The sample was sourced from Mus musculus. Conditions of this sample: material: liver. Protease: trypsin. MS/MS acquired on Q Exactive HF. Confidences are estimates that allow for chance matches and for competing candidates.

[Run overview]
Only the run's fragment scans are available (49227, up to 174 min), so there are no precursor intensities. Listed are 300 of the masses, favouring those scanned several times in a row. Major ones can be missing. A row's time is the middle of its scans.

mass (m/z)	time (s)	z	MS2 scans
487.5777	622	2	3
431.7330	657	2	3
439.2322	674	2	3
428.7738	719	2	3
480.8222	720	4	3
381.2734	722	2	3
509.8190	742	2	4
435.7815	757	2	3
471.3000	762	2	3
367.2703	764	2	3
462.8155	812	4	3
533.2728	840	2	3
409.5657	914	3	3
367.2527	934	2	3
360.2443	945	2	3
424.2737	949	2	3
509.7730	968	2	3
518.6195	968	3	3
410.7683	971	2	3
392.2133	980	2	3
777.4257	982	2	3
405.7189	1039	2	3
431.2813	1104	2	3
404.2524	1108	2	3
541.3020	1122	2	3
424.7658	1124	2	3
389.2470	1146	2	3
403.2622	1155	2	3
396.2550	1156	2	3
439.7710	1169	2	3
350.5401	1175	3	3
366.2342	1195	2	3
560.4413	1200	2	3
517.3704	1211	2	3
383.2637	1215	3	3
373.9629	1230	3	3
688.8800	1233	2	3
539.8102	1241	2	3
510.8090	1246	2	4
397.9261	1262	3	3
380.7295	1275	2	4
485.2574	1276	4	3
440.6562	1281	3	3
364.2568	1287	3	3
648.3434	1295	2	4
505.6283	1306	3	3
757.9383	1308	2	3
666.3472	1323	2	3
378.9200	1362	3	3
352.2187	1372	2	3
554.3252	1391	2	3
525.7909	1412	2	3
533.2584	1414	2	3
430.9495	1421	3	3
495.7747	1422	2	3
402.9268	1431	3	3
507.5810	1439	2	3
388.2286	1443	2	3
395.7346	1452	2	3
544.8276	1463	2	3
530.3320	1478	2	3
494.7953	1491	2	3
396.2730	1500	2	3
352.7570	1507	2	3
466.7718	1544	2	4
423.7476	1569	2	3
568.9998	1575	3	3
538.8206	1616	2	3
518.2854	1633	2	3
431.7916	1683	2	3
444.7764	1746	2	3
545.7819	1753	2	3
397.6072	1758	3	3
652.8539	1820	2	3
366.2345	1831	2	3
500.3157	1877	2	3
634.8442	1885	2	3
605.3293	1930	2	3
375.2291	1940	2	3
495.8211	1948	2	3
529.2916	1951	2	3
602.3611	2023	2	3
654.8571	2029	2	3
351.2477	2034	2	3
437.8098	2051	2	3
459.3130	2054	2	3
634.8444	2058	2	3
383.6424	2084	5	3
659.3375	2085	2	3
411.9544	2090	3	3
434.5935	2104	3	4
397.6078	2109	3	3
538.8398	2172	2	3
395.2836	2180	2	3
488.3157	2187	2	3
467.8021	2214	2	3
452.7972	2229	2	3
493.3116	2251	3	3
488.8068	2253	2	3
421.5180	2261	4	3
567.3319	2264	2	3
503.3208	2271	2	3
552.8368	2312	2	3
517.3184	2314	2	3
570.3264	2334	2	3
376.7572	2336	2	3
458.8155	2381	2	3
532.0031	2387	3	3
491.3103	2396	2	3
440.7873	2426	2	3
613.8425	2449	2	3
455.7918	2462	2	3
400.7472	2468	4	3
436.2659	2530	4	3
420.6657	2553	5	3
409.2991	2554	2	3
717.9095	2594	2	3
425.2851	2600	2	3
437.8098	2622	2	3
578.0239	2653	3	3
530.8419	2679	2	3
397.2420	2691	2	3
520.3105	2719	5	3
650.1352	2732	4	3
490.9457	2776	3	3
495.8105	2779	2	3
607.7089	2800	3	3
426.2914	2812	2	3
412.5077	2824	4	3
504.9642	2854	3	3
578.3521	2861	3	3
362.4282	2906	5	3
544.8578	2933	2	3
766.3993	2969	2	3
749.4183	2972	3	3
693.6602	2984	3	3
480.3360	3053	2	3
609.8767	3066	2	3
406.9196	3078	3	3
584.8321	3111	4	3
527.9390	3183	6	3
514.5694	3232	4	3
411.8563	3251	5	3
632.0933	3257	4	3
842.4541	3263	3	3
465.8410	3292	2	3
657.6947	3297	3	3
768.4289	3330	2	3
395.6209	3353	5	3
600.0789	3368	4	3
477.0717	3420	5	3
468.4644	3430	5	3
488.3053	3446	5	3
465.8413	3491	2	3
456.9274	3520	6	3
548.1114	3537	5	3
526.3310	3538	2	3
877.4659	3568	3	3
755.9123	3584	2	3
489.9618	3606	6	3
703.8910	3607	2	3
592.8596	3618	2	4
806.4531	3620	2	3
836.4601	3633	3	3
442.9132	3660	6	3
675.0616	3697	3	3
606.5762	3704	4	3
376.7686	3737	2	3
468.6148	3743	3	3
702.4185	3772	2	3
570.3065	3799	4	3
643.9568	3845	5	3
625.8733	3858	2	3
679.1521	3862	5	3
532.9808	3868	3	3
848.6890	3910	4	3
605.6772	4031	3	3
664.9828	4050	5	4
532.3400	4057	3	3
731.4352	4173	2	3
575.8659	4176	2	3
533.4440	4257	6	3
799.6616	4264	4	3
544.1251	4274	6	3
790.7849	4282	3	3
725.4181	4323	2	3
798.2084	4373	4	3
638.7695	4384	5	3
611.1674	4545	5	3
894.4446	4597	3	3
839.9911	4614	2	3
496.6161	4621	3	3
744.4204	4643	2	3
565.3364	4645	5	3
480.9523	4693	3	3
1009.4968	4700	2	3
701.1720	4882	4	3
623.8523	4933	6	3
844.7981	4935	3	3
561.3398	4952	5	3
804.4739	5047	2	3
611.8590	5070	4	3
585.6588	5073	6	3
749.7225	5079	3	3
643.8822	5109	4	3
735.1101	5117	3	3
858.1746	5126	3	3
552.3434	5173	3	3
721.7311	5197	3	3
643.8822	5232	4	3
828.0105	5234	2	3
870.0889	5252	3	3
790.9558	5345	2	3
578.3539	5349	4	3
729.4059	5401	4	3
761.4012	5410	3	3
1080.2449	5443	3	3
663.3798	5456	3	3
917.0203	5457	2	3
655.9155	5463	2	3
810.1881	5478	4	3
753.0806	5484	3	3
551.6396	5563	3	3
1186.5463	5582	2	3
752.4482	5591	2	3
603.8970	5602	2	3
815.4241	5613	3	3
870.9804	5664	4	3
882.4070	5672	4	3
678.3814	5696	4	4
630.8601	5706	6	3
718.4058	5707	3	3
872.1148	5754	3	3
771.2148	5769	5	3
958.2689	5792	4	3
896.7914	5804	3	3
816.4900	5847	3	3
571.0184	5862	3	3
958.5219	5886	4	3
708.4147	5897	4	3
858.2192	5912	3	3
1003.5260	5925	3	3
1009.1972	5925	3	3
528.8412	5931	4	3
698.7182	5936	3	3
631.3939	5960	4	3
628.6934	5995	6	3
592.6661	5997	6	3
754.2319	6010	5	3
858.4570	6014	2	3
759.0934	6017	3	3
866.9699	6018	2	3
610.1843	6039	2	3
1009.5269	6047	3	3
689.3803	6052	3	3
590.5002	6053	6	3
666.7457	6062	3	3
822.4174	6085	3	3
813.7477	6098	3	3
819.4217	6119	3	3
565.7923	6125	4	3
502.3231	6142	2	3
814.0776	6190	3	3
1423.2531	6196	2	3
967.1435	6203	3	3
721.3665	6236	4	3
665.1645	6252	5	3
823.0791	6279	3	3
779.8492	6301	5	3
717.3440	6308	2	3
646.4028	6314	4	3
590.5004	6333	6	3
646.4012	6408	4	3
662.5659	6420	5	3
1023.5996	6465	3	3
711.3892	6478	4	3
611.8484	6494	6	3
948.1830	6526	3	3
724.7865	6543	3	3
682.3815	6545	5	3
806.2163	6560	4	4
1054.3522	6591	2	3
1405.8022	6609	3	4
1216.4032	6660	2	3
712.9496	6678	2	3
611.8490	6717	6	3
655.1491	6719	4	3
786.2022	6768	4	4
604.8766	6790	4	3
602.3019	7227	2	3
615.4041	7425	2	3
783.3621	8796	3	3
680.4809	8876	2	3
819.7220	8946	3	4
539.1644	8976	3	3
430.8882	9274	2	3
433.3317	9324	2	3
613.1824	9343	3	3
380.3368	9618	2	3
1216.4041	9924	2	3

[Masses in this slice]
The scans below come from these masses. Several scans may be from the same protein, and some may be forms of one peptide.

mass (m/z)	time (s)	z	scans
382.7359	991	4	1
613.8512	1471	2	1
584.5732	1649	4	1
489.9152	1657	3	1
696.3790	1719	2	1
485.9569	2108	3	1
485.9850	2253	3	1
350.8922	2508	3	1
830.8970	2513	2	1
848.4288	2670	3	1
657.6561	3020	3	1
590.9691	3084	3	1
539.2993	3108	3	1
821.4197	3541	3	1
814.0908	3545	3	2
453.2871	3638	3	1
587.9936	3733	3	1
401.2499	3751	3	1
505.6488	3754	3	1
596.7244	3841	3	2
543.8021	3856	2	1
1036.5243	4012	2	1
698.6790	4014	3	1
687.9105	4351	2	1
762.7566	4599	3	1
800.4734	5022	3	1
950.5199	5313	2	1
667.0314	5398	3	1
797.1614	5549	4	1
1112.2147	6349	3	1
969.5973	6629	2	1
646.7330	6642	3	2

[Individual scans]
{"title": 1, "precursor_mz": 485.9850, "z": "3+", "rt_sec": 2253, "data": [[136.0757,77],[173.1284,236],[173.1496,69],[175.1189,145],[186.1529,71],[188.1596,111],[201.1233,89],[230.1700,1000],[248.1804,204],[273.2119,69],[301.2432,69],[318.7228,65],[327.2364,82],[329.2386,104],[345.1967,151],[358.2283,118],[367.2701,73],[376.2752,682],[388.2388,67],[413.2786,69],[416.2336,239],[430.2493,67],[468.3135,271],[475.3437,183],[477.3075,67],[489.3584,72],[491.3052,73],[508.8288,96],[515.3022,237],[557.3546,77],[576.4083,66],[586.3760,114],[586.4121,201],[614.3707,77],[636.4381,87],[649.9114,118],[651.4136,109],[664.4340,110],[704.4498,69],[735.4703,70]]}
Proposed sequence: [+229.1629]-VRPVATQVK[+229.1629]
Estimated probability: 99%
Runners-up: none
Source protein: Treacle protein (Tcof1, O08784)
Peak assignments: 230.1700 [intact tag], 301.2432 [a1], 329.2386 [b1], 376.2752 [y1], 468.3135 [b2-NH3], 475.3437 [y2], 477.3075 [y7-H2O++], 491.3052 [b7++], 586.3760 [y3-NH3], 664.4340 [b4-NH3], 704.4498 [y4], 735.4703 [b5-NH3]

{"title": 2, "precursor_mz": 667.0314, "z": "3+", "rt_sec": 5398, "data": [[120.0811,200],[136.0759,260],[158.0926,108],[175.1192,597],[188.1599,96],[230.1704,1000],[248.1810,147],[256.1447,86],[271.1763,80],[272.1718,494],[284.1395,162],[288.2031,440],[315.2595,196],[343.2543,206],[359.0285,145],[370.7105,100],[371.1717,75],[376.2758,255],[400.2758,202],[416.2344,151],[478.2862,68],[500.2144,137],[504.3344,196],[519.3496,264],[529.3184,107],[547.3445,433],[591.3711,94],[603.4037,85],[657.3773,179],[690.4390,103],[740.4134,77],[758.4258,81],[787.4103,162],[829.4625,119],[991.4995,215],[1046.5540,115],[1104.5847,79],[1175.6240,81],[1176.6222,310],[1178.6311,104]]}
Proposed sequence: [+229.1629]-ADLQTAYQEFVQK[+229.1629]
Estimated probability: 90%
Runners-up: none
Source protein: Microtubule-associated tumor suppressor 1 homolog (Mtus1, Q5HZI1)
Peak assignments: 120.0811 [imm(F)], 136.0759 [imm(Y)], 230.1704 [intact tag], 376.2758 [y1], 416.2344 [b2], 504.3344 [y2], 529.3184 [b3], 603.4037 [y3], 657.3773 [b4], 740.4134 [b5-H2O], 758.4258 [b5], 829.4625 [b6]

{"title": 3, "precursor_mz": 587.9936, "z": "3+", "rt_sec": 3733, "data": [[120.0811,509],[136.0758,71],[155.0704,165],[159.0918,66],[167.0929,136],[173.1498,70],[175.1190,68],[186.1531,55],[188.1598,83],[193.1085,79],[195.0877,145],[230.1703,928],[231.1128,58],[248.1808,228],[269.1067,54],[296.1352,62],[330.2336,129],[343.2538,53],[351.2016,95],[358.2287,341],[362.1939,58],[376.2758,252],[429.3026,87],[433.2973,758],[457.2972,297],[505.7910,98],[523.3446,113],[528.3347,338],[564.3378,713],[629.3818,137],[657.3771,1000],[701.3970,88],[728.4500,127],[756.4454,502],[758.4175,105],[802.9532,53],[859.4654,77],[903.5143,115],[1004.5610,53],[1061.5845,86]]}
Proposed sequence: [+229.1629]-QVAEVFTGHMGK[+229.1629]
Estimated probability: 99%
Runners-up: none
Source protein: ATP synthase F(1) complex catalytic subunit beta, mitochondrial (Atp5f1b, P56480)
Peak assignments: 120.0811 [imm(F)], 167.0929 [int(GH-CO)], 195.0877 [int(GH)], 230.1703 [intact tag], 269.1067 [int(HM)], 296.1352 [int(TGH)], 330.2336 [a1], 351.2016 [y4++], 358.2287 [b1], 376.2758 [y1], 429.3026 [a2], 433.2973 [y2], 457.2972 [b2], 528.3347 [b3], 564.3378 [y3], 629.3818 [a4], 657.3771 [b4], 701.3970 [y4], 728.4500 [a5], 756.4454 [b5], 758.4175 [y5], 859.4654 [y6], 903.5143 [b6], 1004.5610 [b7], 1061.5845 [b8]

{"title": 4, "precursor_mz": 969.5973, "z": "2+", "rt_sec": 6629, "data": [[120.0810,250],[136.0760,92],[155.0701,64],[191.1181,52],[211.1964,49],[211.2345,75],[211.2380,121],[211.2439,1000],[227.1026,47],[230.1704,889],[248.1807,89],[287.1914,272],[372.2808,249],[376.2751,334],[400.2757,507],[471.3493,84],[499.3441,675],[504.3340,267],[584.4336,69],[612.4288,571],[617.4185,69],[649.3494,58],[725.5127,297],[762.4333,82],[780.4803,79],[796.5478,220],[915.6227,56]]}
Proposed sequence: [+229.1629]-GLVLIAFSQYLQK[+229.1629]
Estimated probability: 99%
Runners-up: none
Source protein: Albumin (Alb, P07724)
Peak assignments: 120.0810 [imm(F)], 136.0760 [imm(Y)], 230.1704 [intact tag], 287.1914 [b1], 372.2808 [a2], 376.2751 [y1], 400.2757 [b2], 471.3493 [a3], 499.3441 [b3], 504.3340 [y2], 584.4336 [a4], 612.4288 [b4], 617.4185 [y3], 725.5127 [b5], 780.4803 [y4], 796.5478 [b6]

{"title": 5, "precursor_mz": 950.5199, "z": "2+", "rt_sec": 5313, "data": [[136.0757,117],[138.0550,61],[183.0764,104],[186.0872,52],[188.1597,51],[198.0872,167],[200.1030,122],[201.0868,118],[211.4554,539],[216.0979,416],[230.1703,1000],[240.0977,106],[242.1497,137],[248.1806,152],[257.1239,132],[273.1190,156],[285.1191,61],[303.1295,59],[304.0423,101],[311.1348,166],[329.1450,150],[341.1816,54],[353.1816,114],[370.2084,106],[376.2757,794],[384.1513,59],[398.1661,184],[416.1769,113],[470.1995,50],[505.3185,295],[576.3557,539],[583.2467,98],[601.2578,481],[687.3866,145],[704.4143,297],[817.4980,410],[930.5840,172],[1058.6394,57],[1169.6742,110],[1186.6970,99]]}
Proposed sequence: [+42.0106]-ASQSQGIQQLLQAEK[+229.1629]
Estimated probability: 99%
Runners-up: none
Source protein: V-type proton ATPase subunit G 1 (Atp6v1g1, Q9CR51)
Peak assignments: 183.0764 [b2-H2O], 186.0872 [int(QG)], 198.0872 [int(SQ-H2O)], 200.1030 [int(QA)], 201.0868 [b2], 216.0979 [int(SQ)], 230.1703 [intact tag], 242.1497 [int(IQ)], 257.1239 [int(QQ)], 273.1190 [int(SQG)], 285.1191 [int(SQS-H2O)], 303.1295 [int(SQS)], 311.1348 [b3-H2O], 329.1450 [b3], 370.2084 [int(IQQ)], 376.2757 [y1], 398.1661 [b4-H2O], 416.1769 [b4], 505.3185 [y2], 576.3557 [y3], 583.2467 [b6-H2O], 601.2578 [b6], 687.3866 [y4-NH3], 704.4143 [y4], 817.4980 [y5], 930.5840 [y6], 1058.6394 [y7], 1169.6742 [y8-NH3], 1186.6970 [y8]

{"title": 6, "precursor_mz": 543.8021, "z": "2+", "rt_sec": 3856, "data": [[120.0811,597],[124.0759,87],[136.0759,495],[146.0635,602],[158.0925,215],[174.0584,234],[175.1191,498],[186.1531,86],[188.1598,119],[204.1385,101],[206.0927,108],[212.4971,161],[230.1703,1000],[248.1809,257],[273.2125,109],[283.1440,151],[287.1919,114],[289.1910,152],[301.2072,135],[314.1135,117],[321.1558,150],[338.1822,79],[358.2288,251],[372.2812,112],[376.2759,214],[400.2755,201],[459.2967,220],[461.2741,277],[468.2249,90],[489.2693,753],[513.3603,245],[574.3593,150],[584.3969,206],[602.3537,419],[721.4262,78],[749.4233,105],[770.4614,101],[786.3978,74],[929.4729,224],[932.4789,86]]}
Proposed sequence: [+229.1629]-AGMIFYR
Estimated probability: 99%
Runners-up: none
Source protein: Serine hydroxymethyltransferase, cytosolic (Shmt1, P50431)
Peak assignments: 120.0811 [imm(F)], 136.0759 [imm(Y)], 158.0925 [y1-NH3], 175.1191 [y1], 230.1703 [intact tag], 273.2125 [a1], 301.2072 [b1], 321.1558 [y2-NH3], 338.1822 [y2], 358.2288 [b2], 461.2741 [a3], 468.2249 [y3-NH3], 489.2693 [b3], 574.3593 [a4], 602.3537 [b4], 721.4262 [a5], 749.4233 [b5], 786.3978 [y6]

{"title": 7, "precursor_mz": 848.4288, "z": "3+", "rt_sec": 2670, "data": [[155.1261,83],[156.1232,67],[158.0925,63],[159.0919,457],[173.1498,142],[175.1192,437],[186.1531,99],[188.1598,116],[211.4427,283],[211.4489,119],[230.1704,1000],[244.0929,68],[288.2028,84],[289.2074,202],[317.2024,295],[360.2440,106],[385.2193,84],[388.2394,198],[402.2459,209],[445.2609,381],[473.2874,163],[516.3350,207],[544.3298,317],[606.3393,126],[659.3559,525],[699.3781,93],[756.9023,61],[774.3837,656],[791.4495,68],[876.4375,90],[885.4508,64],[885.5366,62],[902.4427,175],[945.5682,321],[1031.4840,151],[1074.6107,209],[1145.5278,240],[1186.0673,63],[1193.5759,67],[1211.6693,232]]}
Proposed sequence: no peptide assigned
Seems to contain ions of: [+229.1629]-SAGVDDQENWHEGK[+229.1629]ENIR/3 at m/z 848.09, with 175.1192 [y1], 288.2028 [y2], 388.2394 [b2], 402.2459 [y3], 445.2609 [b3], 544.3298 [b4], 659.3559 [b5], 774.3837 [b6], 902.4427 [b7], 945.5682 [y6], 1031.4840 [b8], 1074.6107 [y7], 1145.5278 [b9], 1211.6693 [y8]

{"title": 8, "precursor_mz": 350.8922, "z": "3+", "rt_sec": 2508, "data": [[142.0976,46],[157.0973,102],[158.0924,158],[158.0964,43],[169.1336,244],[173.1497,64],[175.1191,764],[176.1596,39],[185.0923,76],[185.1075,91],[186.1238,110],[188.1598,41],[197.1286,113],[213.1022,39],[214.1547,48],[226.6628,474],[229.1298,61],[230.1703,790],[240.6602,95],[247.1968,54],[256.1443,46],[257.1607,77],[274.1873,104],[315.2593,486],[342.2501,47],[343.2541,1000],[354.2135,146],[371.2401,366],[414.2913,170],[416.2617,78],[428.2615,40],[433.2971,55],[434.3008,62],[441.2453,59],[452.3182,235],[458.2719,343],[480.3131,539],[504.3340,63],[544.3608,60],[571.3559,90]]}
Proposed sequence: [+229.1629]-LHLSPVR
Estimated probability: 99%
Runners-up: none
Source protein: Alpha-2-macroglobulin receptor-associated protein (Lrpap1, P55302)
Peak assignments: 157.0973 [int(SP-CO)], 158.0924 [y1-NH3], 169.1336 [int(PV-CO)], 175.1191 [y1], 185.0923 [int(SP)], 186.1238 [y3++], 197.1286 [int(PV)], 230.1703 [intact tag], 240.6602 [b2++], 257.1607 [y2-NH3], 274.1873 [y2], 315.2593 [a1], 343.2541 [b1], 354.2135 [y3-NH3], 371.2401 [y3], 441.2453 [y4-NH3], 452.3182 [a2], 458.2719 [y4], 480.3131 [b2], 571.3559 [y5]

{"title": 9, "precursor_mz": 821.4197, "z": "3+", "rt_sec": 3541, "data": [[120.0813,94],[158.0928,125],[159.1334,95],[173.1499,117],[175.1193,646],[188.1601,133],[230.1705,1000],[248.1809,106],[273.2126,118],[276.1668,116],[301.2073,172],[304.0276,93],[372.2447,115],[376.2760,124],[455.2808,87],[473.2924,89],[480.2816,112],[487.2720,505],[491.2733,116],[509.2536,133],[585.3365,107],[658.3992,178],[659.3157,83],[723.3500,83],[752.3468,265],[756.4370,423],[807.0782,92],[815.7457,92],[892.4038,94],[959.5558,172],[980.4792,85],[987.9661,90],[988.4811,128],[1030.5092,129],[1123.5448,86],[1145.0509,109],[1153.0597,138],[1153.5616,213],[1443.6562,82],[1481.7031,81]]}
Proposed sequence: [+229.1629]-AADK[+229.1629]DTC[+57.0215]FSTEGPNLVTR, carrying a sodium ion in place of a proton (+21.982 Da) at an undetermined site
Estimated probability: 40%
Runners-up: none
Source protein: Albumin (Alb, P07724), if the peptide is right
Peak assignments: 120.0813 [imm(F)], 158.0928 [y1-NH3], 175.1193 [y1], 230.1705 [intact tag], 273.2126 [a1], 276.1668 [y2], 301.2073 [b1], 372.2447 [b2], 473.2924 [int(DK[+229.1629])], 480.2816 [b5++], 487.2720 [b3], 585.3365 [y5-NH3], 752.3468 [y13++], 756.4370 [y7], 815.7457 [parent-NH3+++], 959.5558 [b5], 987.9661 [b14++], 988.4811 [y15++]

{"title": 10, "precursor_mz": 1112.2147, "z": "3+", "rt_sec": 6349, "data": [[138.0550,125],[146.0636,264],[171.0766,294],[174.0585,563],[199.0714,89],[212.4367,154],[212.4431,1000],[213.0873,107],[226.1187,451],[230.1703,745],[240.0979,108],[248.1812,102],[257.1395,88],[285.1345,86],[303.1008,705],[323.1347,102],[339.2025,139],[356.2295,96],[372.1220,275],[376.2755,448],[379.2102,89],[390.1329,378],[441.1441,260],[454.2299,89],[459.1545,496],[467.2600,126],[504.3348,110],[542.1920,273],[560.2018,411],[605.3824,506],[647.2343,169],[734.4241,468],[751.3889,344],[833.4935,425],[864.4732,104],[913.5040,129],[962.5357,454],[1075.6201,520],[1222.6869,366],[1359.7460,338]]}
Proposed sequence: [+42.0106]-MESSTSSSGSALGAVDPQLQHFIEVETQK[+229.1629]
Estimated probability: 90%
Runners-up: none
Source protein: Mitochondrial import inner membrane translocase subunit Tim8 A (Timm8a1, Q9WVA2)
Peak assignments: 146.0636 [a1], 174.0585 [b1], 213.0873 [int(DP)], 226.1187 [int(PQ)], 230.1703 [intact tag], 257.1395 [int(HF-CO)], 285.1345 [int(HF)], 303.1008 [b2], 339.2025 [int(PQL)], 372.1220 [b3-H2O], 376.2755 [y1], 379.2102 [int(LQH)], 390.1329 [b3], 454.2299 [int(DPQL)], 459.1545 [b4-H2O], 467.2600 [int(PQLQ)], 504.3348 [y2], 560.2018 [b5-H2O], 605.3824 [y3], 647.2343 [b6-H2O], 734.4241 [y4], 751.3889 [int(PQLQHF)], 833.4935 [y5], 913.5040 [y13++], 962.5357 [y6], 1075.6201 [y7], 1222.6869 [y8], 1359.7460 [y9]

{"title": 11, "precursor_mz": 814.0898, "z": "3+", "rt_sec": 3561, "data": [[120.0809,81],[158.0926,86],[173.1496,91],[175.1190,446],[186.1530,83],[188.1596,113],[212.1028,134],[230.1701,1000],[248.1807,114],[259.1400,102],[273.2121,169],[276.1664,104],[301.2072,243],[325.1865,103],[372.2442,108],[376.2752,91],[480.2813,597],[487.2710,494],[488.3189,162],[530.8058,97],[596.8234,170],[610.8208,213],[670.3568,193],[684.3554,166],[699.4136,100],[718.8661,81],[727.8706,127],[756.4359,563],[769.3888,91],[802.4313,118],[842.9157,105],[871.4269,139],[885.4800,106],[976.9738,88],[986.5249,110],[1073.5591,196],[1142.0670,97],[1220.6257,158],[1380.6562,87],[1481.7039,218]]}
Proposed sequence: [+229.1629]-AADK[+229.1629]DTC[+57.0215]FSTEGPNLVTR
Estimated probability: 99%
Runners-up: none
Source protein: Albumin (Alb, P07724)
Peak assignments: 120.0809 [imm(F)], 158.0926 [y1-NH3], 175.1190 [y1], 212.1028 [int(PN)], 230.1701 [intact tag], 259.1400 [y2-NH3], 273.2121 [a1], 276.1664 [y2], 301.2072 [b1], 325.1865 [int(PNL)], 372.2442 [b2], 480.2813 [b5++], 487.2710 [b3], 488.3189 [y4], 530.8058 [b6++], 610.8208 [b7++], 684.3554 [b8++], 699.4136 [y6], 718.8661 [b9-H2O++], 727.8706 [b9++], 756.4359 [y7], 769.3888 [b10-H2O++], 842.9157 [b11++], 871.4269 [b12++], 885.4800 [y8], 976.9738 [b14++], 986.5249 [y9], 1073.5591 [y10], 1220.6257 [b7], 1380.6562 [y12], 1481.7039 [y13]

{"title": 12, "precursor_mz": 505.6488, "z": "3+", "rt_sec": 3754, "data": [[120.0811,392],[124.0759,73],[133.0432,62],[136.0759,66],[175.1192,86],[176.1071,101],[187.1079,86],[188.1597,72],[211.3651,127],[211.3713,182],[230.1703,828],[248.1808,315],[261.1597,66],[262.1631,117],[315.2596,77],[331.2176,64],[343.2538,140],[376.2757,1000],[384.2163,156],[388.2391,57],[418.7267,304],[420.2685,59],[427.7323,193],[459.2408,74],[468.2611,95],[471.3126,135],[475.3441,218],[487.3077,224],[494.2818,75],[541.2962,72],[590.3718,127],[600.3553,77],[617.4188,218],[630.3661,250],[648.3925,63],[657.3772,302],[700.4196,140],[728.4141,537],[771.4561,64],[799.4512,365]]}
Proposed sequence: [+229.1629]-IQEGAAVLQK[+229.1629]
Estimated probability: 99%
Runners-up: none
Source protein: ADP-ribosylation factor 4 (Arf4, P61750)
Peak assignments: 230.1703 [intact tag], 315.2596 [a1], 343.2538 [b1], 376.2757 [y1], 471.3126 [b2], 487.3077 [y2-NH3], 600.3553 [b3], 617.4188 [y3], 657.3772 [b4], 700.4196 [a5], 728.4141 [b5], 771.4561 [a6], 799.4512 [b6]

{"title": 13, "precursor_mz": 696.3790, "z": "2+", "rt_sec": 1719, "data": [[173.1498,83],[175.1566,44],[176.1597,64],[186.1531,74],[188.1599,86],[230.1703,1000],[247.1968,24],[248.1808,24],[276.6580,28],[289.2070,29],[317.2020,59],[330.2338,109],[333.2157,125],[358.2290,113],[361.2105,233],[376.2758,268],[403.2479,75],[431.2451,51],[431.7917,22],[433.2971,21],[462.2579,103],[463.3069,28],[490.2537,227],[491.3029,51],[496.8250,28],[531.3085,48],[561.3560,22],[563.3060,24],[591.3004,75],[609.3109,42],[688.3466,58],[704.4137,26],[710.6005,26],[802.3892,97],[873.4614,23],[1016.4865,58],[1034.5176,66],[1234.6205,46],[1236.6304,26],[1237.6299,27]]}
Proposed sequence: [+229.1629]-SNQENVDK[+229.1629]
Estimated probability: 99%
Runners-up: none
Source protein: Microtubule-associated tumor suppressor 1 homolog (Mtus1, Q5HZI1)
Peak assignments: 230.1703 [intact tag], 289.2070 [a1], 317.2020 [b1], 376.2758 [y1], 403.2479 [a2], 431.2451 [b2], 491.3029 [y2], 531.3085 [a3], 688.3466 [b4], 704.4137 [y4], 802.3892 [b5], 1016.4865 [b7]

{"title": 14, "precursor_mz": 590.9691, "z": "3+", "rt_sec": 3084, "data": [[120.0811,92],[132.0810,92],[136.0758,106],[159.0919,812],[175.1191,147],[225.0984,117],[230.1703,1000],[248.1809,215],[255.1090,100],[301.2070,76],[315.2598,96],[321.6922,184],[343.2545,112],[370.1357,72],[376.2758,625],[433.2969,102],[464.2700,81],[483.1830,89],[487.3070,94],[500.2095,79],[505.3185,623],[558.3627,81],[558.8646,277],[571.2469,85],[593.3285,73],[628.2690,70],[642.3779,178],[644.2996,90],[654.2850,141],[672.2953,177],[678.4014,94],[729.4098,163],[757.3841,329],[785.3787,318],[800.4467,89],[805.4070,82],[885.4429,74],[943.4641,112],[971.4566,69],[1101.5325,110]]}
Proposed sequence: [+42.0106]-ADRDATLWASHEK[+229.1629]
Estimated probability: 99%
Runners-up: none
Source protein: Serine hydroxymethyltransferase, cytosolic (Shmt1, P50431)
Peak assignments: 159.0919 [imm(W)], 225.0984 [int(SH)], 230.1703 [intact tag], 321.6922 [y3++], 376.2758 [y1], 483.1830 [b4-NH3], 487.3070 [y2-H2O], 500.2095 [b4], 505.3185 [y2], 571.2469 [b5], 642.3779 [y3], 644.2996 [a6], 654.2850 [b6-H2O], 672.2953 [b6], 729.4098 [y4], 757.3841 [a7], 785.3787 [b7], 800.4467 [y5], 943.4641 [a8], 971.4566 [b8]

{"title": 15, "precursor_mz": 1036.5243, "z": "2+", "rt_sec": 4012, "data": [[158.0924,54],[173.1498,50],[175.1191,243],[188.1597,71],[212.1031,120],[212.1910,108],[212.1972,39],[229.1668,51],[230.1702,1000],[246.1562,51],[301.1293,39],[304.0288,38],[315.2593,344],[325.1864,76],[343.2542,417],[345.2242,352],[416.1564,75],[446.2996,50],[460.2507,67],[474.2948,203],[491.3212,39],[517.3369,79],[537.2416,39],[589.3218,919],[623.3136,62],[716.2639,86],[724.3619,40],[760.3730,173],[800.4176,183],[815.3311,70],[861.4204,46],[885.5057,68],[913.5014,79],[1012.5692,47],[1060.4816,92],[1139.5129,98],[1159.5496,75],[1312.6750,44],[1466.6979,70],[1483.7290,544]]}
Proposed sequence: [+229.1629]-IMDPNIVGNEHYDVAR
Estimated probability: 99%
Runners-up: none
Source protein: ATP synthase F(1) complex catalytic subunit beta, mitochondrial (Atp5f1b, P56480)
Peak assignments: 158.0924 [y1-NH3], 175.1191 [y1], 212.1031 [int(PN)], 230.1702 [intact tag], 246.1562 [y2], 301.1293 [int(HY)], 315.2593 [a1], 325.1864 [int(PNI)], 343.2542 [b1], 345.2242 [y3], 416.1564 [int(HYD)], 446.2996 [a2], 460.2507 [y4], 474.2948 [b2], 589.3218 [b3], 623.3136 [y5], 760.3730 [y6], 800.4176 [b5], 885.5057 [a6], 913.5014 [b6], 1012.5692 [b7], 1060.4816 [y9], 1159.5496 [y10], 1312.6750 [b10], 1466.6979 [y13-NH3], 1483.7290 [y13]

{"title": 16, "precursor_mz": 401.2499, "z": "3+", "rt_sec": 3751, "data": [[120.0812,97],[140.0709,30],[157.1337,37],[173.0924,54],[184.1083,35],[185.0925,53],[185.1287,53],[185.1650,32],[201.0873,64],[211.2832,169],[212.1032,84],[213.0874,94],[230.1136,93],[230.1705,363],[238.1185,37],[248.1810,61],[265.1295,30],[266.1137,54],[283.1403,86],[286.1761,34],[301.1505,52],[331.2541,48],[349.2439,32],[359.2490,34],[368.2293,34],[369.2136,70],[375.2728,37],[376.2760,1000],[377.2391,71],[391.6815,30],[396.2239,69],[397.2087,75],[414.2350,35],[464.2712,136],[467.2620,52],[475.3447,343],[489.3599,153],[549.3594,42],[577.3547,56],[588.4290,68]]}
Proposed sequence: QTALAELVK[+229.1629]
Estimated probability: 99%
Runners-up: none
Source protein: Albumin (Alb, P07724)
Peak assignments: 157.1337 [int(AL-CO)], 173.0924 [int(TA)], 185.1287 [int(AL)], 201.0873 [int(AE)], 212.1032 [b2-H2O], 213.0874 [b2-NH3], 230.1136 [b2], 230.1705 [intact tag], 283.1403 [b3-H2O], 286.1761 [int(TAL)], 301.1505 [b3], 359.2490 [y1-NH3], 376.2760 [y1], 396.2239 [b4-H2O], 397.2087 [b4-NH3], 414.2350 [b4], 467.2620 [b5-H2O], 475.3447 [y2], 588.4290 [y3]

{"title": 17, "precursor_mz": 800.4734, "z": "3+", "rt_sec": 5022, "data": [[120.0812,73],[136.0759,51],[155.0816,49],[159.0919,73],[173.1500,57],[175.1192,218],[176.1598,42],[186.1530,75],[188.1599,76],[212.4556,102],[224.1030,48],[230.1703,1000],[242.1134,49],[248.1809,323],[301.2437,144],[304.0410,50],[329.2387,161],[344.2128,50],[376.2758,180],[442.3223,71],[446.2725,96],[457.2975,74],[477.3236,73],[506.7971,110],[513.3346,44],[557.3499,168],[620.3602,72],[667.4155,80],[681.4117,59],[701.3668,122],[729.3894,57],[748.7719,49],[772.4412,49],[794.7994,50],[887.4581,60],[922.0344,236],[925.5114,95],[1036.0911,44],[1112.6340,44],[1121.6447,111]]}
Proposed sequence: none found

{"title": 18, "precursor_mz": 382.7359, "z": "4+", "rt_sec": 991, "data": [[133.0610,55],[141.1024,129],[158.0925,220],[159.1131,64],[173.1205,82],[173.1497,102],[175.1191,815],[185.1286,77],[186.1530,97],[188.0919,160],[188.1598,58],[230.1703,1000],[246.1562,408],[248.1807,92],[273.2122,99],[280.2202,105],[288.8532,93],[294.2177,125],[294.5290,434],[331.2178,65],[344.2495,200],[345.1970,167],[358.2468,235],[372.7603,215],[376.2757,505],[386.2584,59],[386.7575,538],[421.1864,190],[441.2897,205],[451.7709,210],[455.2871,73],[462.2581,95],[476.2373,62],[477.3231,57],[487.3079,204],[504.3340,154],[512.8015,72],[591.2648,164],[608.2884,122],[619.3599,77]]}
Proposed sequence: [+229.1629]-K[+229.1629]QGHDQK[+229.1629]
Estimated probability: 99%
Runners-up: none
Source protein: Zinc finger protein 706 (Znf706, Q9D115)
Peak assignments: 230.1703 [intact tag], 294.2177 [b1++], 358.2468 [b2++], 376.2757 [y1], 386.7575 [b3++], 455.2871 [b4++], 487.3079 [y2-NH3], 504.3340 [y2], 512.8015 [b5++], 619.3599 [y3]

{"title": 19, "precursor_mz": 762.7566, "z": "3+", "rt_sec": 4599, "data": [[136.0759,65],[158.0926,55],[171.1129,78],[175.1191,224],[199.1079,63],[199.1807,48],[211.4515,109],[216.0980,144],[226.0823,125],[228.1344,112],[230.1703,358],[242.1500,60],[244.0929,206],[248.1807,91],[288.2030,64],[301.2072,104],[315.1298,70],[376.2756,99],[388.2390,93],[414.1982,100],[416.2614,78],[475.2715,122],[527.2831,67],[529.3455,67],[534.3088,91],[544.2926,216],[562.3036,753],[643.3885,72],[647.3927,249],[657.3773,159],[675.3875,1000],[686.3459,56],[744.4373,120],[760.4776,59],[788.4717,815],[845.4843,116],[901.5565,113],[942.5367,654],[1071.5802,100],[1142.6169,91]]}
Proposed sequence: [+229.1629]-ASSSILINEAEPTTNIQIR
Estimated probability: 99%
Runners-up: none
Source protein: NSFL1 cofactor p47 (Nsfl1c, Q9CZ44)
Peak assignments: 158.0926 [y1-NH3], 171.1129 [int(PT-CO)], 175.1191 [y1], 199.1079 [int(PT)], 216.0980 [int(TN)], 226.0823 [int(NE-H2O)], 228.1344 [int(IN)], 230.1703 [intact tag], 242.1500 [int(IQ)], 244.0929 [int(NE)], 288.2030 [y2], 301.2072 [b1], 315.1298 [int(NEA)], 388.2390 [b2], 414.1982 [int(PTTN)], 416.2614 [y3], 475.2715 [b3], 527.2831 [y9-H2O++], 529.3455 [y4], 534.3088 [a4], 544.2926 [b4-H2O], 562.3036 [b4], 643.3885 [y5], 647.3927 [a5], 657.3773 [b5-H2O], 675.3875 [b5], 744.4373 [y6], 760.4776 [a6], 788.4717 [b6], 845.4843 [y7], 901.5565 [b7], 942.5367 [y8], 1071.5802 [y9], 1142.6169 [y10]

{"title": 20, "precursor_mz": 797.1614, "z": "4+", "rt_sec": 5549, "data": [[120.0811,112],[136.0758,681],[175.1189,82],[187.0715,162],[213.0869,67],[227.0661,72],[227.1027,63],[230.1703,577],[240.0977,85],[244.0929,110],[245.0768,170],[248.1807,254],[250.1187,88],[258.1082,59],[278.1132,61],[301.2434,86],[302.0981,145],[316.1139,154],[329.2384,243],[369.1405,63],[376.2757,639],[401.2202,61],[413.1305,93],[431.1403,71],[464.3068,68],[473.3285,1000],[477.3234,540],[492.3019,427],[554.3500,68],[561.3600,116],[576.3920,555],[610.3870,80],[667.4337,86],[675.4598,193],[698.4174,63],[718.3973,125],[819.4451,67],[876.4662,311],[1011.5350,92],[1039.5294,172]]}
Proposed sequence: [+229.1629]-VYPETGYINYDQLEENASLFHPK[+229.1629]
Estimated probability: 90%
Runners-up: none
Source protein: Serine hydroxymethyltransferase, cytosolic (Shmt1, P50431)
Peak assignments: 120.0811 [imm(F)], 136.0758 [imm(Y)], 227.1027 [int(PE)], 230.1703 [intact tag], 244.0929 [int(DQ)], 250.1187 [int(NY-CO)], 278.1132 [int(NY)], 301.2434 [a1], 329.2384 [b1], 376.2757 [y1], 464.3068 [a2], 473.3285 [y2], 492.3019 [b2], 561.3600 [a3], 610.3870 [y3], 718.3973 [b4], 819.4451 [b5], 876.4662 [b6], 1011.5350 [a7], 1039.5294 [b7]

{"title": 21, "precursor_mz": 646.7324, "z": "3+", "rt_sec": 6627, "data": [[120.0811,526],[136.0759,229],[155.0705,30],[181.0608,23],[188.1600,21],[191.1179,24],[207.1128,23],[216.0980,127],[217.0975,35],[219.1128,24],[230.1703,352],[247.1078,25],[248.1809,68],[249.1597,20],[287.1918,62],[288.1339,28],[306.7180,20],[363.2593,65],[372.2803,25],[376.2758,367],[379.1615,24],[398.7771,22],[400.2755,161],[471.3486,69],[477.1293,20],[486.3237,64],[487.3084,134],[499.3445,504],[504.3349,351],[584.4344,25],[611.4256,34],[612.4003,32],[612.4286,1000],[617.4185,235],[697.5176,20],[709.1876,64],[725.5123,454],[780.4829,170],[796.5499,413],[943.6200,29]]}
Same neutral mass as scan 4, at another charge and at about the same time. The peaks in common include that scan's b3, b4, b5, b6, y1, y2, y3 and y4.
Proposed sequence: [+229.1629]-GLVLIAFSQYLQK[+229.1629]
Estimated probability: 99%
Runners-up: none
Source protein: Albumin (Alb, P07724)
Peak assignments: 120.0811 [imm(F)], 136.0759 [imm(Y)], 191.1179 [int(AF-CO)], 216.0980 [int(SQ)], 219.1128 [int(AF)], 230.1703 [intact tag], 287.1918 [b1], 372.2803 [a2], 376.2758 [y1], 379.1615 [int(SQY)], 400.2755 [b2], 471.3486 [a3], 486.3237 [y2-H2O], 487.3084 [y2-NH3], 499.3445 [b3], 504.3349 [y2], 584.4344 [a4], 612.4286 [b4], 617.4185 [y3], 697.5176 [a5], 725.5123 [b5], 780.4829 [y4], 796.5499 [b6], 943.6200 [b7]

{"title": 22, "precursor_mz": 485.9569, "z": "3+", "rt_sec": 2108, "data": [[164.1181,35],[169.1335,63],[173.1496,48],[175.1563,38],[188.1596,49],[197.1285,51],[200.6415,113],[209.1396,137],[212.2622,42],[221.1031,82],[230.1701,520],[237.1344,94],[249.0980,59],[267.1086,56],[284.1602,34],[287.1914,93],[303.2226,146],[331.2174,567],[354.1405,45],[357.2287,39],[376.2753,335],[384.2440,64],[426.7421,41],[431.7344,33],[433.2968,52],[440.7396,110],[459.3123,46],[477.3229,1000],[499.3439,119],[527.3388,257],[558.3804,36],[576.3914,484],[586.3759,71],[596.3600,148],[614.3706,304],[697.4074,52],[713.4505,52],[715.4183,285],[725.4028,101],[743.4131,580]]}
Proposed sequence: [+229.1629]-TPVSEHVTK[+229.1629]
Estimated probability: 99%
Runners-up: none
Source protein: Albumin (Alb, P07724)
Peak assignments: 169.1335 [int(PV-CO)], 197.1285 [int(PV)], 209.1396 [int(HV-CO)], 230.1701 [intact tag], 237.1344 [int(HV)], 249.0980 [int(EH-H2O)], 267.1086 [int(EH)], 284.1602 [int(PVS)], 303.2226 [a1], 331.2174 [b1], 354.1405 [int(SEH)], 357.2287 [y4++], 376.2753 [y1], 431.7344 [b6-H2O++], 440.7396 [b6++], 459.3123 [y2-H2O], 477.3229 [y2], 499.3439 [a3], 527.3388 [b3], 558.3804 [y3-H2O], 576.3914 [y3], 586.3759 [a4], 596.3600 [b4-H2O], 614.3706 [b4], 713.4505 [y4], 715.4183 [a5], 725.4028 [b5-H2O], 743.4131 [b5]

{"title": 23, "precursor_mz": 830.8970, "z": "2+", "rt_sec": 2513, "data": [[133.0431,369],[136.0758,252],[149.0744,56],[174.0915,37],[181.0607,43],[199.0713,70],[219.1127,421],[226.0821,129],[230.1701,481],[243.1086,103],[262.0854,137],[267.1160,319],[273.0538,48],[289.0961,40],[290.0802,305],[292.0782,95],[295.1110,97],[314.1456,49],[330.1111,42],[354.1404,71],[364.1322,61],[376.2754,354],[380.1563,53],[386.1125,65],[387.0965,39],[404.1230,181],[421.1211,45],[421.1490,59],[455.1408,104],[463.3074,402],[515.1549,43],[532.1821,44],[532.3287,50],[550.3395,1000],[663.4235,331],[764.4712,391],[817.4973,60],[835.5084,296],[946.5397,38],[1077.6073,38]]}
Proposed sequence: YMC[+57.0215]ENQATISSK[+229.1629]
Estimated probability: 99%
Runners-up: none
Source protein: Albumin (Alb, P07724)
Peak assignments: 133.0431 [imm(C(cam))], 136.0758 [imm(Y)], 230.1701 [intact tag], 243.1086 [int(NQ)], 262.0854 [int(C[+57.0215]E-CO)], 267.1160 [a2], 290.0802 [int(C[+57.0215]E)], 292.0782 [int(MC[+57.0215])], 295.1110 [b2], 314.1456 [int(NQA)], 376.2754 [y1], 386.1125 [int(C[+57.0215]EN-H2O)], 404.1230 [int(C[+57.0215]EN)], 421.1211 [int(MC[+57.0215]E)], 455.1408 [b3], 463.3074 [y2], 532.1821 [int(C[+57.0215]ENQ)], 532.3287 [y3-H2O], 550.3395 [y3], 663.4235 [y4], 764.4712 [y5], 817.4973 [y6-H2O], 835.5084 [y6], 946.5397 [y7-NH3], 1077.6073 [y8]

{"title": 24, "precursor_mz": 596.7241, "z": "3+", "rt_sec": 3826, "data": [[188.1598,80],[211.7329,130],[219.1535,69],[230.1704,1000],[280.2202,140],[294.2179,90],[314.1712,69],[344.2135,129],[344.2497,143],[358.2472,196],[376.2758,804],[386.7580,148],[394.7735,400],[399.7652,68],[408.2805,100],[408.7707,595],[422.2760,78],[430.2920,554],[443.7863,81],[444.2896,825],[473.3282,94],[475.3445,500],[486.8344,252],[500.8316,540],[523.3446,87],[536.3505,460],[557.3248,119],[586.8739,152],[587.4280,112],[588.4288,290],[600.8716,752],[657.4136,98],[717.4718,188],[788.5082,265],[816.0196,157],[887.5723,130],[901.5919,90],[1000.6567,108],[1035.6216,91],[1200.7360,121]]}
Against scan 16, this peptide measures about 586.42 Da heavier. Shared peaks include scan 16's y1, y2 and y3. Moved by the same mass: that scan's b3 to 887.5723 (b4 here), b4 to 1000.6567 (b5 here).
Proposed sequence: [+229.1629]-K[+229.1629]QTALAELVK[+229.1629]
Estimated probability: 99%
Runners-up: none
Source protein: Albumin (Alb, P07724)
Peak assignments: 230.1704 [intact tag], 294.2179 [b1++], 314.1712 [int(LAE)], 358.2472 [b2++], 376.2758 [y1], 399.7652 [b3-H2O++], 408.7707 [b3++], 444.2896 [b4++], 475.3445 [y2], 500.8316 [b5++], 536.3505 [b6++], 587.4280 [b1], 588.4288 [y3], 600.8716 [b7++], 657.4136 [b8++], 717.4718 [y4], 788.5082 [y5], 887.5723 [b4], 901.5919 [y6], 1000.6567 [b5], 1200.7360 [b7]

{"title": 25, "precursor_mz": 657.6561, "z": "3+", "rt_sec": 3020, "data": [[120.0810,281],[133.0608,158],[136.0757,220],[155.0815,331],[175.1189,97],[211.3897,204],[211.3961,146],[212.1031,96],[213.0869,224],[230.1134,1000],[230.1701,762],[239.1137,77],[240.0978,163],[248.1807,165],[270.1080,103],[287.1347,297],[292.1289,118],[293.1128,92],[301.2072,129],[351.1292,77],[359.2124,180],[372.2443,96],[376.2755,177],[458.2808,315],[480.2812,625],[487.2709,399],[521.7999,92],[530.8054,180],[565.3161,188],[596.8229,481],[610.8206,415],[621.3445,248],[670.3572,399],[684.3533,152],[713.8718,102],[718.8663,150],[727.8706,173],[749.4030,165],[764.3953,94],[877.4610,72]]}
Relative to scan 11, the neutral mass is about 469.30 Da lighter. Shared peaks include scan 11's b1, b2, b3, b5++, b6++, b7++, b8++ and b9++. Shifted by that mass: scan 11's y6 to 230.1134 (y2 here), y7 to 287.1347 (y3 here).
Proposed sequence: [+229.1629]-AADK[+229.1629]DTC[+57.0215]FSTEGPN
Estimated probability: 99%
Runners-up: none
Source protein: Albumin (Alb, P07724)
Peak assignments: 120.0810 [imm(F)], 133.0608 [y1], 155.0815 [int(GP)], 212.1031 [y2-H2O], 213.0869 [y2-NH3], 230.1134 [y2], 230.1701 [intact tag], 270.1080 [y3-NH3], 287.1347 [y3], 301.2072 [b1], 372.2443 [b2], 480.2812 [b5++], 487.2709 [b3], 521.7999 [b6-H2O++], 530.8054 [b6++], 610.8206 [b7++], 684.3533 [b8++], 718.8663 [b9-H2O++], 727.8706 [b9++]

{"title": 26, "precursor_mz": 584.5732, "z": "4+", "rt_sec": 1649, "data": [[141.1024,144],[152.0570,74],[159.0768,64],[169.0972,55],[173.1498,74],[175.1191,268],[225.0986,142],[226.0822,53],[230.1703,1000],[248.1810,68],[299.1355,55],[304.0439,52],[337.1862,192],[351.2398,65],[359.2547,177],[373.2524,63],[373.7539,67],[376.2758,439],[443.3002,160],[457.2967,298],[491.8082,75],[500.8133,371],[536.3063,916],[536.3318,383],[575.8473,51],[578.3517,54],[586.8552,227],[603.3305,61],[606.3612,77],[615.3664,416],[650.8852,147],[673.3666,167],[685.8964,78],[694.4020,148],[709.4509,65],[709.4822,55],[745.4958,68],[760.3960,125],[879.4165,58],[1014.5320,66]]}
Proposed sequence: [+229.1629]-K[+229.1629]GTPASATGASTSSHC[+57.0215]K[+229.1629]
Estimated probability: 99%
Runners-up: none
Source protein: Treacle protein (Tcof1, O08784)
Peak assignments: 141.1024 [int(PA-CO)], 159.0768 [int(GT)], 169.0972 [int(PA)], 225.0986 [int(SH)], 230.1703 [intact tag], 337.1862 [y3++], 373.2524 [b3++], 376.2758 [y1], 457.2967 [b5++], 491.8082 [b6-H2O++], 500.8133 [b6++], 536.3063 [y2], 536.3318 [b7++], 586.8552 [b8++], 606.3612 [b9-H2O++], 615.3664 [b9++], 650.8852 [b10++], 673.3666 [y3], 694.4020 [b11++], 745.4958 [b3], 760.3960 [y4]

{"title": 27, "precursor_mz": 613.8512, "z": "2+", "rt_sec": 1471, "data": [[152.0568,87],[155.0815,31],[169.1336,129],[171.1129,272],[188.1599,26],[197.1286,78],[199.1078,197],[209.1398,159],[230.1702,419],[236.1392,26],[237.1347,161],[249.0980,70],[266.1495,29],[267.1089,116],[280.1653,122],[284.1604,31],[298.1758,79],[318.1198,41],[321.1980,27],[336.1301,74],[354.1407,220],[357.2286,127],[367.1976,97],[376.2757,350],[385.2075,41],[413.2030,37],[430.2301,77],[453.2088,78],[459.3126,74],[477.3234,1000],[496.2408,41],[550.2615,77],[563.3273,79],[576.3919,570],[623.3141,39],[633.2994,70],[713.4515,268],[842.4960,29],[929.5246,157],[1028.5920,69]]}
Compared with scan 22, the neutral mass is about 229.16 Da lighter. Shared peaks include scan 22's y1, y2, y3, y4 and y4++. Shifted by that mass: that scan's b3 to 298.1758, b4 to 385.2075.
Proposed sequence: TPVSEHVTK[+229.1629]
Estimated probability: 99%
Runners-up: none
Source protein: Albumin (Alb, P07724)
Peak assignments: 169.1336 [int(PV-CO)], 171.1129 [a2], 197.1286 [int(PV)], 199.1078 [b2], 209.1398 [int(HV-CO)], 230.1702 [intact tag], 237.1347 [int(HV)], 249.0980 [int(EH-H2O)], 266.1495 [int(PVS-H2O)], 267.1089 [int(EH)], 280.1653 [b3-H2O], 284.1604 [int(PVS)], 298.1758 [b3], 336.1301 [int(SEH-H2O)], 354.1407 [int(SEH)], 357.2286 [y4++], 367.1976 [b4-H2O], 376.2757 [y1], 385.2075 [b4], 413.2030 [int(PVSE)], 453.2088 [int(VSEH)], 459.3126 [y2-H2O], 477.3234 [y2], 496.2408 [b5-H2O], 550.2615 [int(PVSEH)], 563.3273 [y8++], 576.3919 [y3], 633.2994 [b6-H2O], 713.4515 [y4], 842.4960 [y5], 929.5246 [y6], 1028.5920 [y7]

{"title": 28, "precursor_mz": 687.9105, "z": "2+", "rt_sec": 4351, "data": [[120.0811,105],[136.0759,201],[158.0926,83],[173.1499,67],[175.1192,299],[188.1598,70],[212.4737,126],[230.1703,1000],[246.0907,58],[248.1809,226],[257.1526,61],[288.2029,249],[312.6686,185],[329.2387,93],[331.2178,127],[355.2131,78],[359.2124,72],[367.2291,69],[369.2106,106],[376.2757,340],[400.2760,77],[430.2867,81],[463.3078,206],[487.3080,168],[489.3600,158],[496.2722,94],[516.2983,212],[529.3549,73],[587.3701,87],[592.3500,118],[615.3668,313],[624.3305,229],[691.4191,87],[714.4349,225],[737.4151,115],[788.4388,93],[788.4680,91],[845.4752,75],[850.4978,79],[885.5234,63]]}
Proposed sequence: [+229.1629]-TLSQELVSLR
Estimated probability: 90%
Runners-up: none
Source protein: Microtubule-associated tumor suppressor 1 homolog (Mtus1, Q5HZI1)
Peak assignments: 158.0926 [y1-NH3], 175.1192 [y1], 230.1703 [intact tag], 288.2029 [y2], 331.2178 [b1], 788.4388 [b5]
Apparently also in the isolation window: [+229.1629]-HEQILVLDPPSDLK[+229.1629]/3 at m/z 688.07, with 376.2757 [y1], 489.3600 [y2], 496.2722 [b2], 624.3305 [b3], 691.4191 [y4], 737.4151 [b4], 788.4680 [y5], 850.4978 [b5], 885.5234 [y6]

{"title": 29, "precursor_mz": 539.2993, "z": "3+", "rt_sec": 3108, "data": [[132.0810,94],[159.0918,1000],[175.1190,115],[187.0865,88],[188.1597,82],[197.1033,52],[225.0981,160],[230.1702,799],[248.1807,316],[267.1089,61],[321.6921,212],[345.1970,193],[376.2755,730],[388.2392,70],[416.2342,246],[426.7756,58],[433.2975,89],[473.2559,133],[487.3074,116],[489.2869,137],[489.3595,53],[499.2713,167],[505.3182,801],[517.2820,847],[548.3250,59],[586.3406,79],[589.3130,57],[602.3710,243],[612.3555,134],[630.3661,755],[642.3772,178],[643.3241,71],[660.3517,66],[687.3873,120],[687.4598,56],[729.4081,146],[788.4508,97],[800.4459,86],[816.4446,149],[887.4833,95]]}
Compared with scan 14, the neutral mass is about 155.01 Da lighter. Recurring here: scan 14's y1, y2, y3, y3++, y4 and y5. Shifted by that mass: scan 14's b4 to 345.1970 (b1 here), b5 to 416.2342 (b2 here), b6 to 517.2820 (b3 here), b7 to 630.3661 (b4 here), b8 to 816.4446 (b5 here).
Proposed sequence: [+229.1629]-DATLWASHEK[+229.1629]
Estimated probability: 99%
Runners-up: none
Source protein: Serine hydroxymethyltransferase, cytosolic (Shmt1, P50431)
Peak assignments: 159.0918 [imm(W)], 197.1033 [int(SH-CO)], 225.0981 [int(SH)], 230.1702 [intact tag], 267.1089 [int(HE)], 321.6921 [y3++], 345.1970 [b1], 376.2755 [y1], 388.2392 [a2], 416.2342 [b2], 487.3074 [y2-H2O], 489.2869 [a3], 499.2713 [b3-H2O], 505.3182 [y2], 517.2820 [b3], 602.3710 [a4], 612.3555 [b4-H2O], 630.3661 [b4], 642.3772 [y3], 729.4081 [y4], 788.4508 [a5], 800.4459 [y5], 816.4446 [b5], 887.4833 [b6]

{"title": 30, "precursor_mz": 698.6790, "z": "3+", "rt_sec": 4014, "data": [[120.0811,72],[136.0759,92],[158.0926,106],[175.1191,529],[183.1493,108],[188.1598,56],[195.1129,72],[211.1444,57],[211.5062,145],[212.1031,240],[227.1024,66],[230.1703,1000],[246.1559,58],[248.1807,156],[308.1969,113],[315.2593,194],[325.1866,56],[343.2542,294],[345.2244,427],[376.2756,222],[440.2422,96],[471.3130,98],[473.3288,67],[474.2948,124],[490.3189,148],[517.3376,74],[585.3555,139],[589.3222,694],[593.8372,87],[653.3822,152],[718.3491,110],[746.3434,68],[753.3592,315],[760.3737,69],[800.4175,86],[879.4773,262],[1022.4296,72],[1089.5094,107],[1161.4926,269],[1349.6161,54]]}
Against scan 15, this peptide measures about 21.98 Da heavier. The peaks in common include scan 15's b1, b2, b3, b5, y1, y2, y3 and y6.
Proposed sequence: [+229.1629]-IMDPNIVGNEHYDVAR + a sodium ion in place of a proton (+21.982 Da) (site open)
Estimated probability: 90%
Runners-up: none
Source protein: ATP synthase F(1) complex catalytic subunit beta, mitochondrial (Atp5f1b, P56480)
Peak assignments: 136.0759 [imm(Y)], 158.0926 [y1-NH3], 175.1191 [y1], 212.1031 [int(PN)], 230.1703 [intact tag], 246.1559 [y2], 315.2593 [a1], 325.1866 [int(PNI)], 343.2542 [b1], 345.2244 [y3], 474.2948 [b2], 589.3222 [b3], 753.3592 [y13++], 760.3737 [y6], 800.4175 [b5]

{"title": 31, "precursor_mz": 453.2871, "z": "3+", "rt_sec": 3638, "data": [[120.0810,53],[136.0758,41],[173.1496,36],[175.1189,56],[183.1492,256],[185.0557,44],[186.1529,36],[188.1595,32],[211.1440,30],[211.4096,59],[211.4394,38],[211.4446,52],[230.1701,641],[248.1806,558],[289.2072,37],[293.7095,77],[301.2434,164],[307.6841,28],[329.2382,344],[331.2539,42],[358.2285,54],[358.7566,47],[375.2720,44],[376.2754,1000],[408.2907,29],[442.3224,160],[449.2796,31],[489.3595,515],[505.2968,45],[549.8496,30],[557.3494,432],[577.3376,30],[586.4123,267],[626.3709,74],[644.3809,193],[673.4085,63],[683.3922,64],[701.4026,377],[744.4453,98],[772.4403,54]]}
Proposed sequence: [+229.1629]-VLDSGAPIK[+229.1629]
Estimated probability: 99%
Runners-up: none
Source protein: ATP synthase F(1) complex catalytic subunit beta, mitochondrial (Atp5f1b, P56480)
Peak assignments: 183.1492 [int(PI-CO)], 211.1440 [int(PI)], 230.1701 [intact tag], 293.7095 [y3++], 301.2434 [a1], 329.2382 [b1], 376.2754 [y1], 442.3224 [b2], 489.3595 [y2], 557.3494 [b3], 586.4123 [y3], 626.3709 [b4-H2O], 644.3809 [b4], 673.4085 [a5], 683.3922 [b5-H2O], 701.4026 [b5], 744.4453 [a6], 772.4403 [b6]

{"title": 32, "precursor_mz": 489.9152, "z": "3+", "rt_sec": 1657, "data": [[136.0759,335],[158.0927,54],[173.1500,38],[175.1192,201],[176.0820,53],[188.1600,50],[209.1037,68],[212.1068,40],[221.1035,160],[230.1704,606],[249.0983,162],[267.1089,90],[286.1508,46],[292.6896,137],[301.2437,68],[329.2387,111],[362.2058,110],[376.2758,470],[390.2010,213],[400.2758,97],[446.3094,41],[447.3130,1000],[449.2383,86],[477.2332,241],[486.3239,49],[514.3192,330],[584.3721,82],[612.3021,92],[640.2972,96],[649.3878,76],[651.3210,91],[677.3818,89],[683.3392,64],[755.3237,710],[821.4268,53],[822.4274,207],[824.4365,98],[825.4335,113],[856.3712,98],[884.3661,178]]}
Proposed sequence: [+229.1629]-C[+57.0215]SYDEHAK[+229.1629]
Estimated probability: 99%
Runners-up: none
Source protein: Albumin (Alb, P07724)
Peak assignments: 136.0759 [imm(Y)], 209.1037 [int(HA)], 230.1704 [intact tag], 249.0983 [int(EH-H2O)], 267.1089 [int(EH)], 292.6896 [y3++], 362.2058 [a1], 376.2758 [y1], 390.2010 [b1], 447.3130 [y2], 449.2383 [a2], 477.2332 [b2], 584.3721 [y3], 612.3021 [a3], 640.2972 [b3], 755.3237 [b4], 856.3712 [a5], 884.3661 [b5]

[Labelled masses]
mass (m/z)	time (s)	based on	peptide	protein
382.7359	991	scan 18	[+229.1629]-K[+229.1629]QGHDQK[+229.1629]	Znf706
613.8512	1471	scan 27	TPVSEHVTK[+229.1629]	Alb
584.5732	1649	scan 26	[+229.1629]-K[+229.1629]GTPASATGASTSSHC[+57.0215]K[+229.1629]	Tcof1
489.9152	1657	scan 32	[+229.1629]-C[+57.0215]SYDEHAK[+229.1629]	Alb
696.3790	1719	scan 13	[+229.1629]-SNQENVDK[+229.1629]	Mtus1
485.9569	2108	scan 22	[+229.1629]-TPVSEHVTK[+229.1629]	Alb
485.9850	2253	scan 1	[+229.1629]-VRPVATQVK[+229.1629]	Tcof1
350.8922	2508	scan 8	[+229.1629]-LHLSPVR	Lrpap1
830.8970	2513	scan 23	YMC[+57.0215]ENQATISSK[+229.1629]	Alb
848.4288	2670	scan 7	not assigned	-
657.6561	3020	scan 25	[+229.1629]-AADK[+229.1629]DTC[+57.0215]FSTEGPN	Alb
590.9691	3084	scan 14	[+42.0106]-ADRDATLWASHEK[+229.1629]	Shmt1
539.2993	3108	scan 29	[+229.1629]-DATLWASHEK[+229.1629]	Shmt1
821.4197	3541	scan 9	[+229.1629]-AADK[+229.1629]DTC[+57.0215]FSTEGPNLVTR and a sodium ion in place of a proton (+21.982 Da), position not fixed by the fragments (only a guess)	Alb, if the peptide is right
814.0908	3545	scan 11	[+229.1629]-AADK[+229.1629]DTC[+57.0215]FSTEGPNLVTR	Alb
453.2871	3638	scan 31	[+229.1629]-VLDSGAPIK[+229.1629]	Atp5f1b
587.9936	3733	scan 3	[+229.1629]-QVAEVFTGHMGK[+229.1629]	Atp5f1b
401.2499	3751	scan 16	QTALAELVK[+229.1629]	Alb
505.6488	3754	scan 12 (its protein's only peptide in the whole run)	[+229.1629]-IQEGAAVLQK[+229.1629]	Arf4 (rests on one peptide)
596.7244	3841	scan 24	[+229.1629]-K[+229.1629]QTALAELVK[+229.1629]	Alb
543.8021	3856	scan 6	[+229.1629]-AGMIFYR	Shmt1
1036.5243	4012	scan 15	[+229.1629]-IMDPNIVGNEHYDVAR	Atp5f1b
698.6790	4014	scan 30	[+229.1629]-IMDPNIVGNEHYDVAR plus a sodium ion in place of a proton (+21.982 Da), site not determined	Atp5f1b
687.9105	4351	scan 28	[+229.1629]-TLSQELVSLR	Mtus1
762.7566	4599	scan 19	[+229.1629]-ASSSILINEAEPTTNIQIR	Nsfl1c
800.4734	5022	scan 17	not assigned	-
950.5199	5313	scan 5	[+42.0106]-ASQSQGIQQLLQAEK[+229.1629]	Atp6v1g1
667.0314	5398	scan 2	[+229.1629]-ADLQTAYQEFVQK[+229.1629]	Mtus1
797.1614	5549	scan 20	[+229.1629]-VYPETGYINYDQLEENASLFHPK[+229.1629]	Shmt1
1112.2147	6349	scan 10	[+42.0106]-MESSTSSSGSALGAVDPQLQHFIEVETQK[+229.1629]	Timm8a1
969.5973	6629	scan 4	[+229.1629]-GLVLIAFSQYLQK[+229.1629]	Alb
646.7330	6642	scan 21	[+229.1629]-GLVLIAFSQYLQK[+229.1629]	Alb

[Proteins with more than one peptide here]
- Scans 1 and 26: 2 peptides of Treacle protein (Tcof1, O08784). These scans cover residues 513-521 and 565-581 of its 1320 residues.
- Scans 2, 13 and 28: 3 peptides of Microtubule-associated tumor suppressor 1 homolog (Mtus1, Q5HZI1). These scans cover residues 602-609, 892-901 and 919-931 of its 1210 residues.
- Scans 3, 15, 30 and 31: 3 peptides of ATP synthase F(1) complex catalytic subunit beta, mitochondrial (Atp5f1b, P56480). These scans cover residues 125-133, 407-422 and 469-480 of its 529 residues.
- Scans 4, 11, 16, 21, 22, 23, 24, 25, 27 and 32: 8 peptides of Albumin (Alb, P07724). These scans cover residues 45-65, 287-298, 491-499, 549-558 and 585-602 of its 608 residues. Scan 9 may belong here too.
- Scans 6, 14, 20 and 29: 4 peptides of Serine hydroxymethyltransferase, cytosolic (Shmt1, P50431). These scans cover residues 2-14, 168-190 and 258-264 of its 478 residues.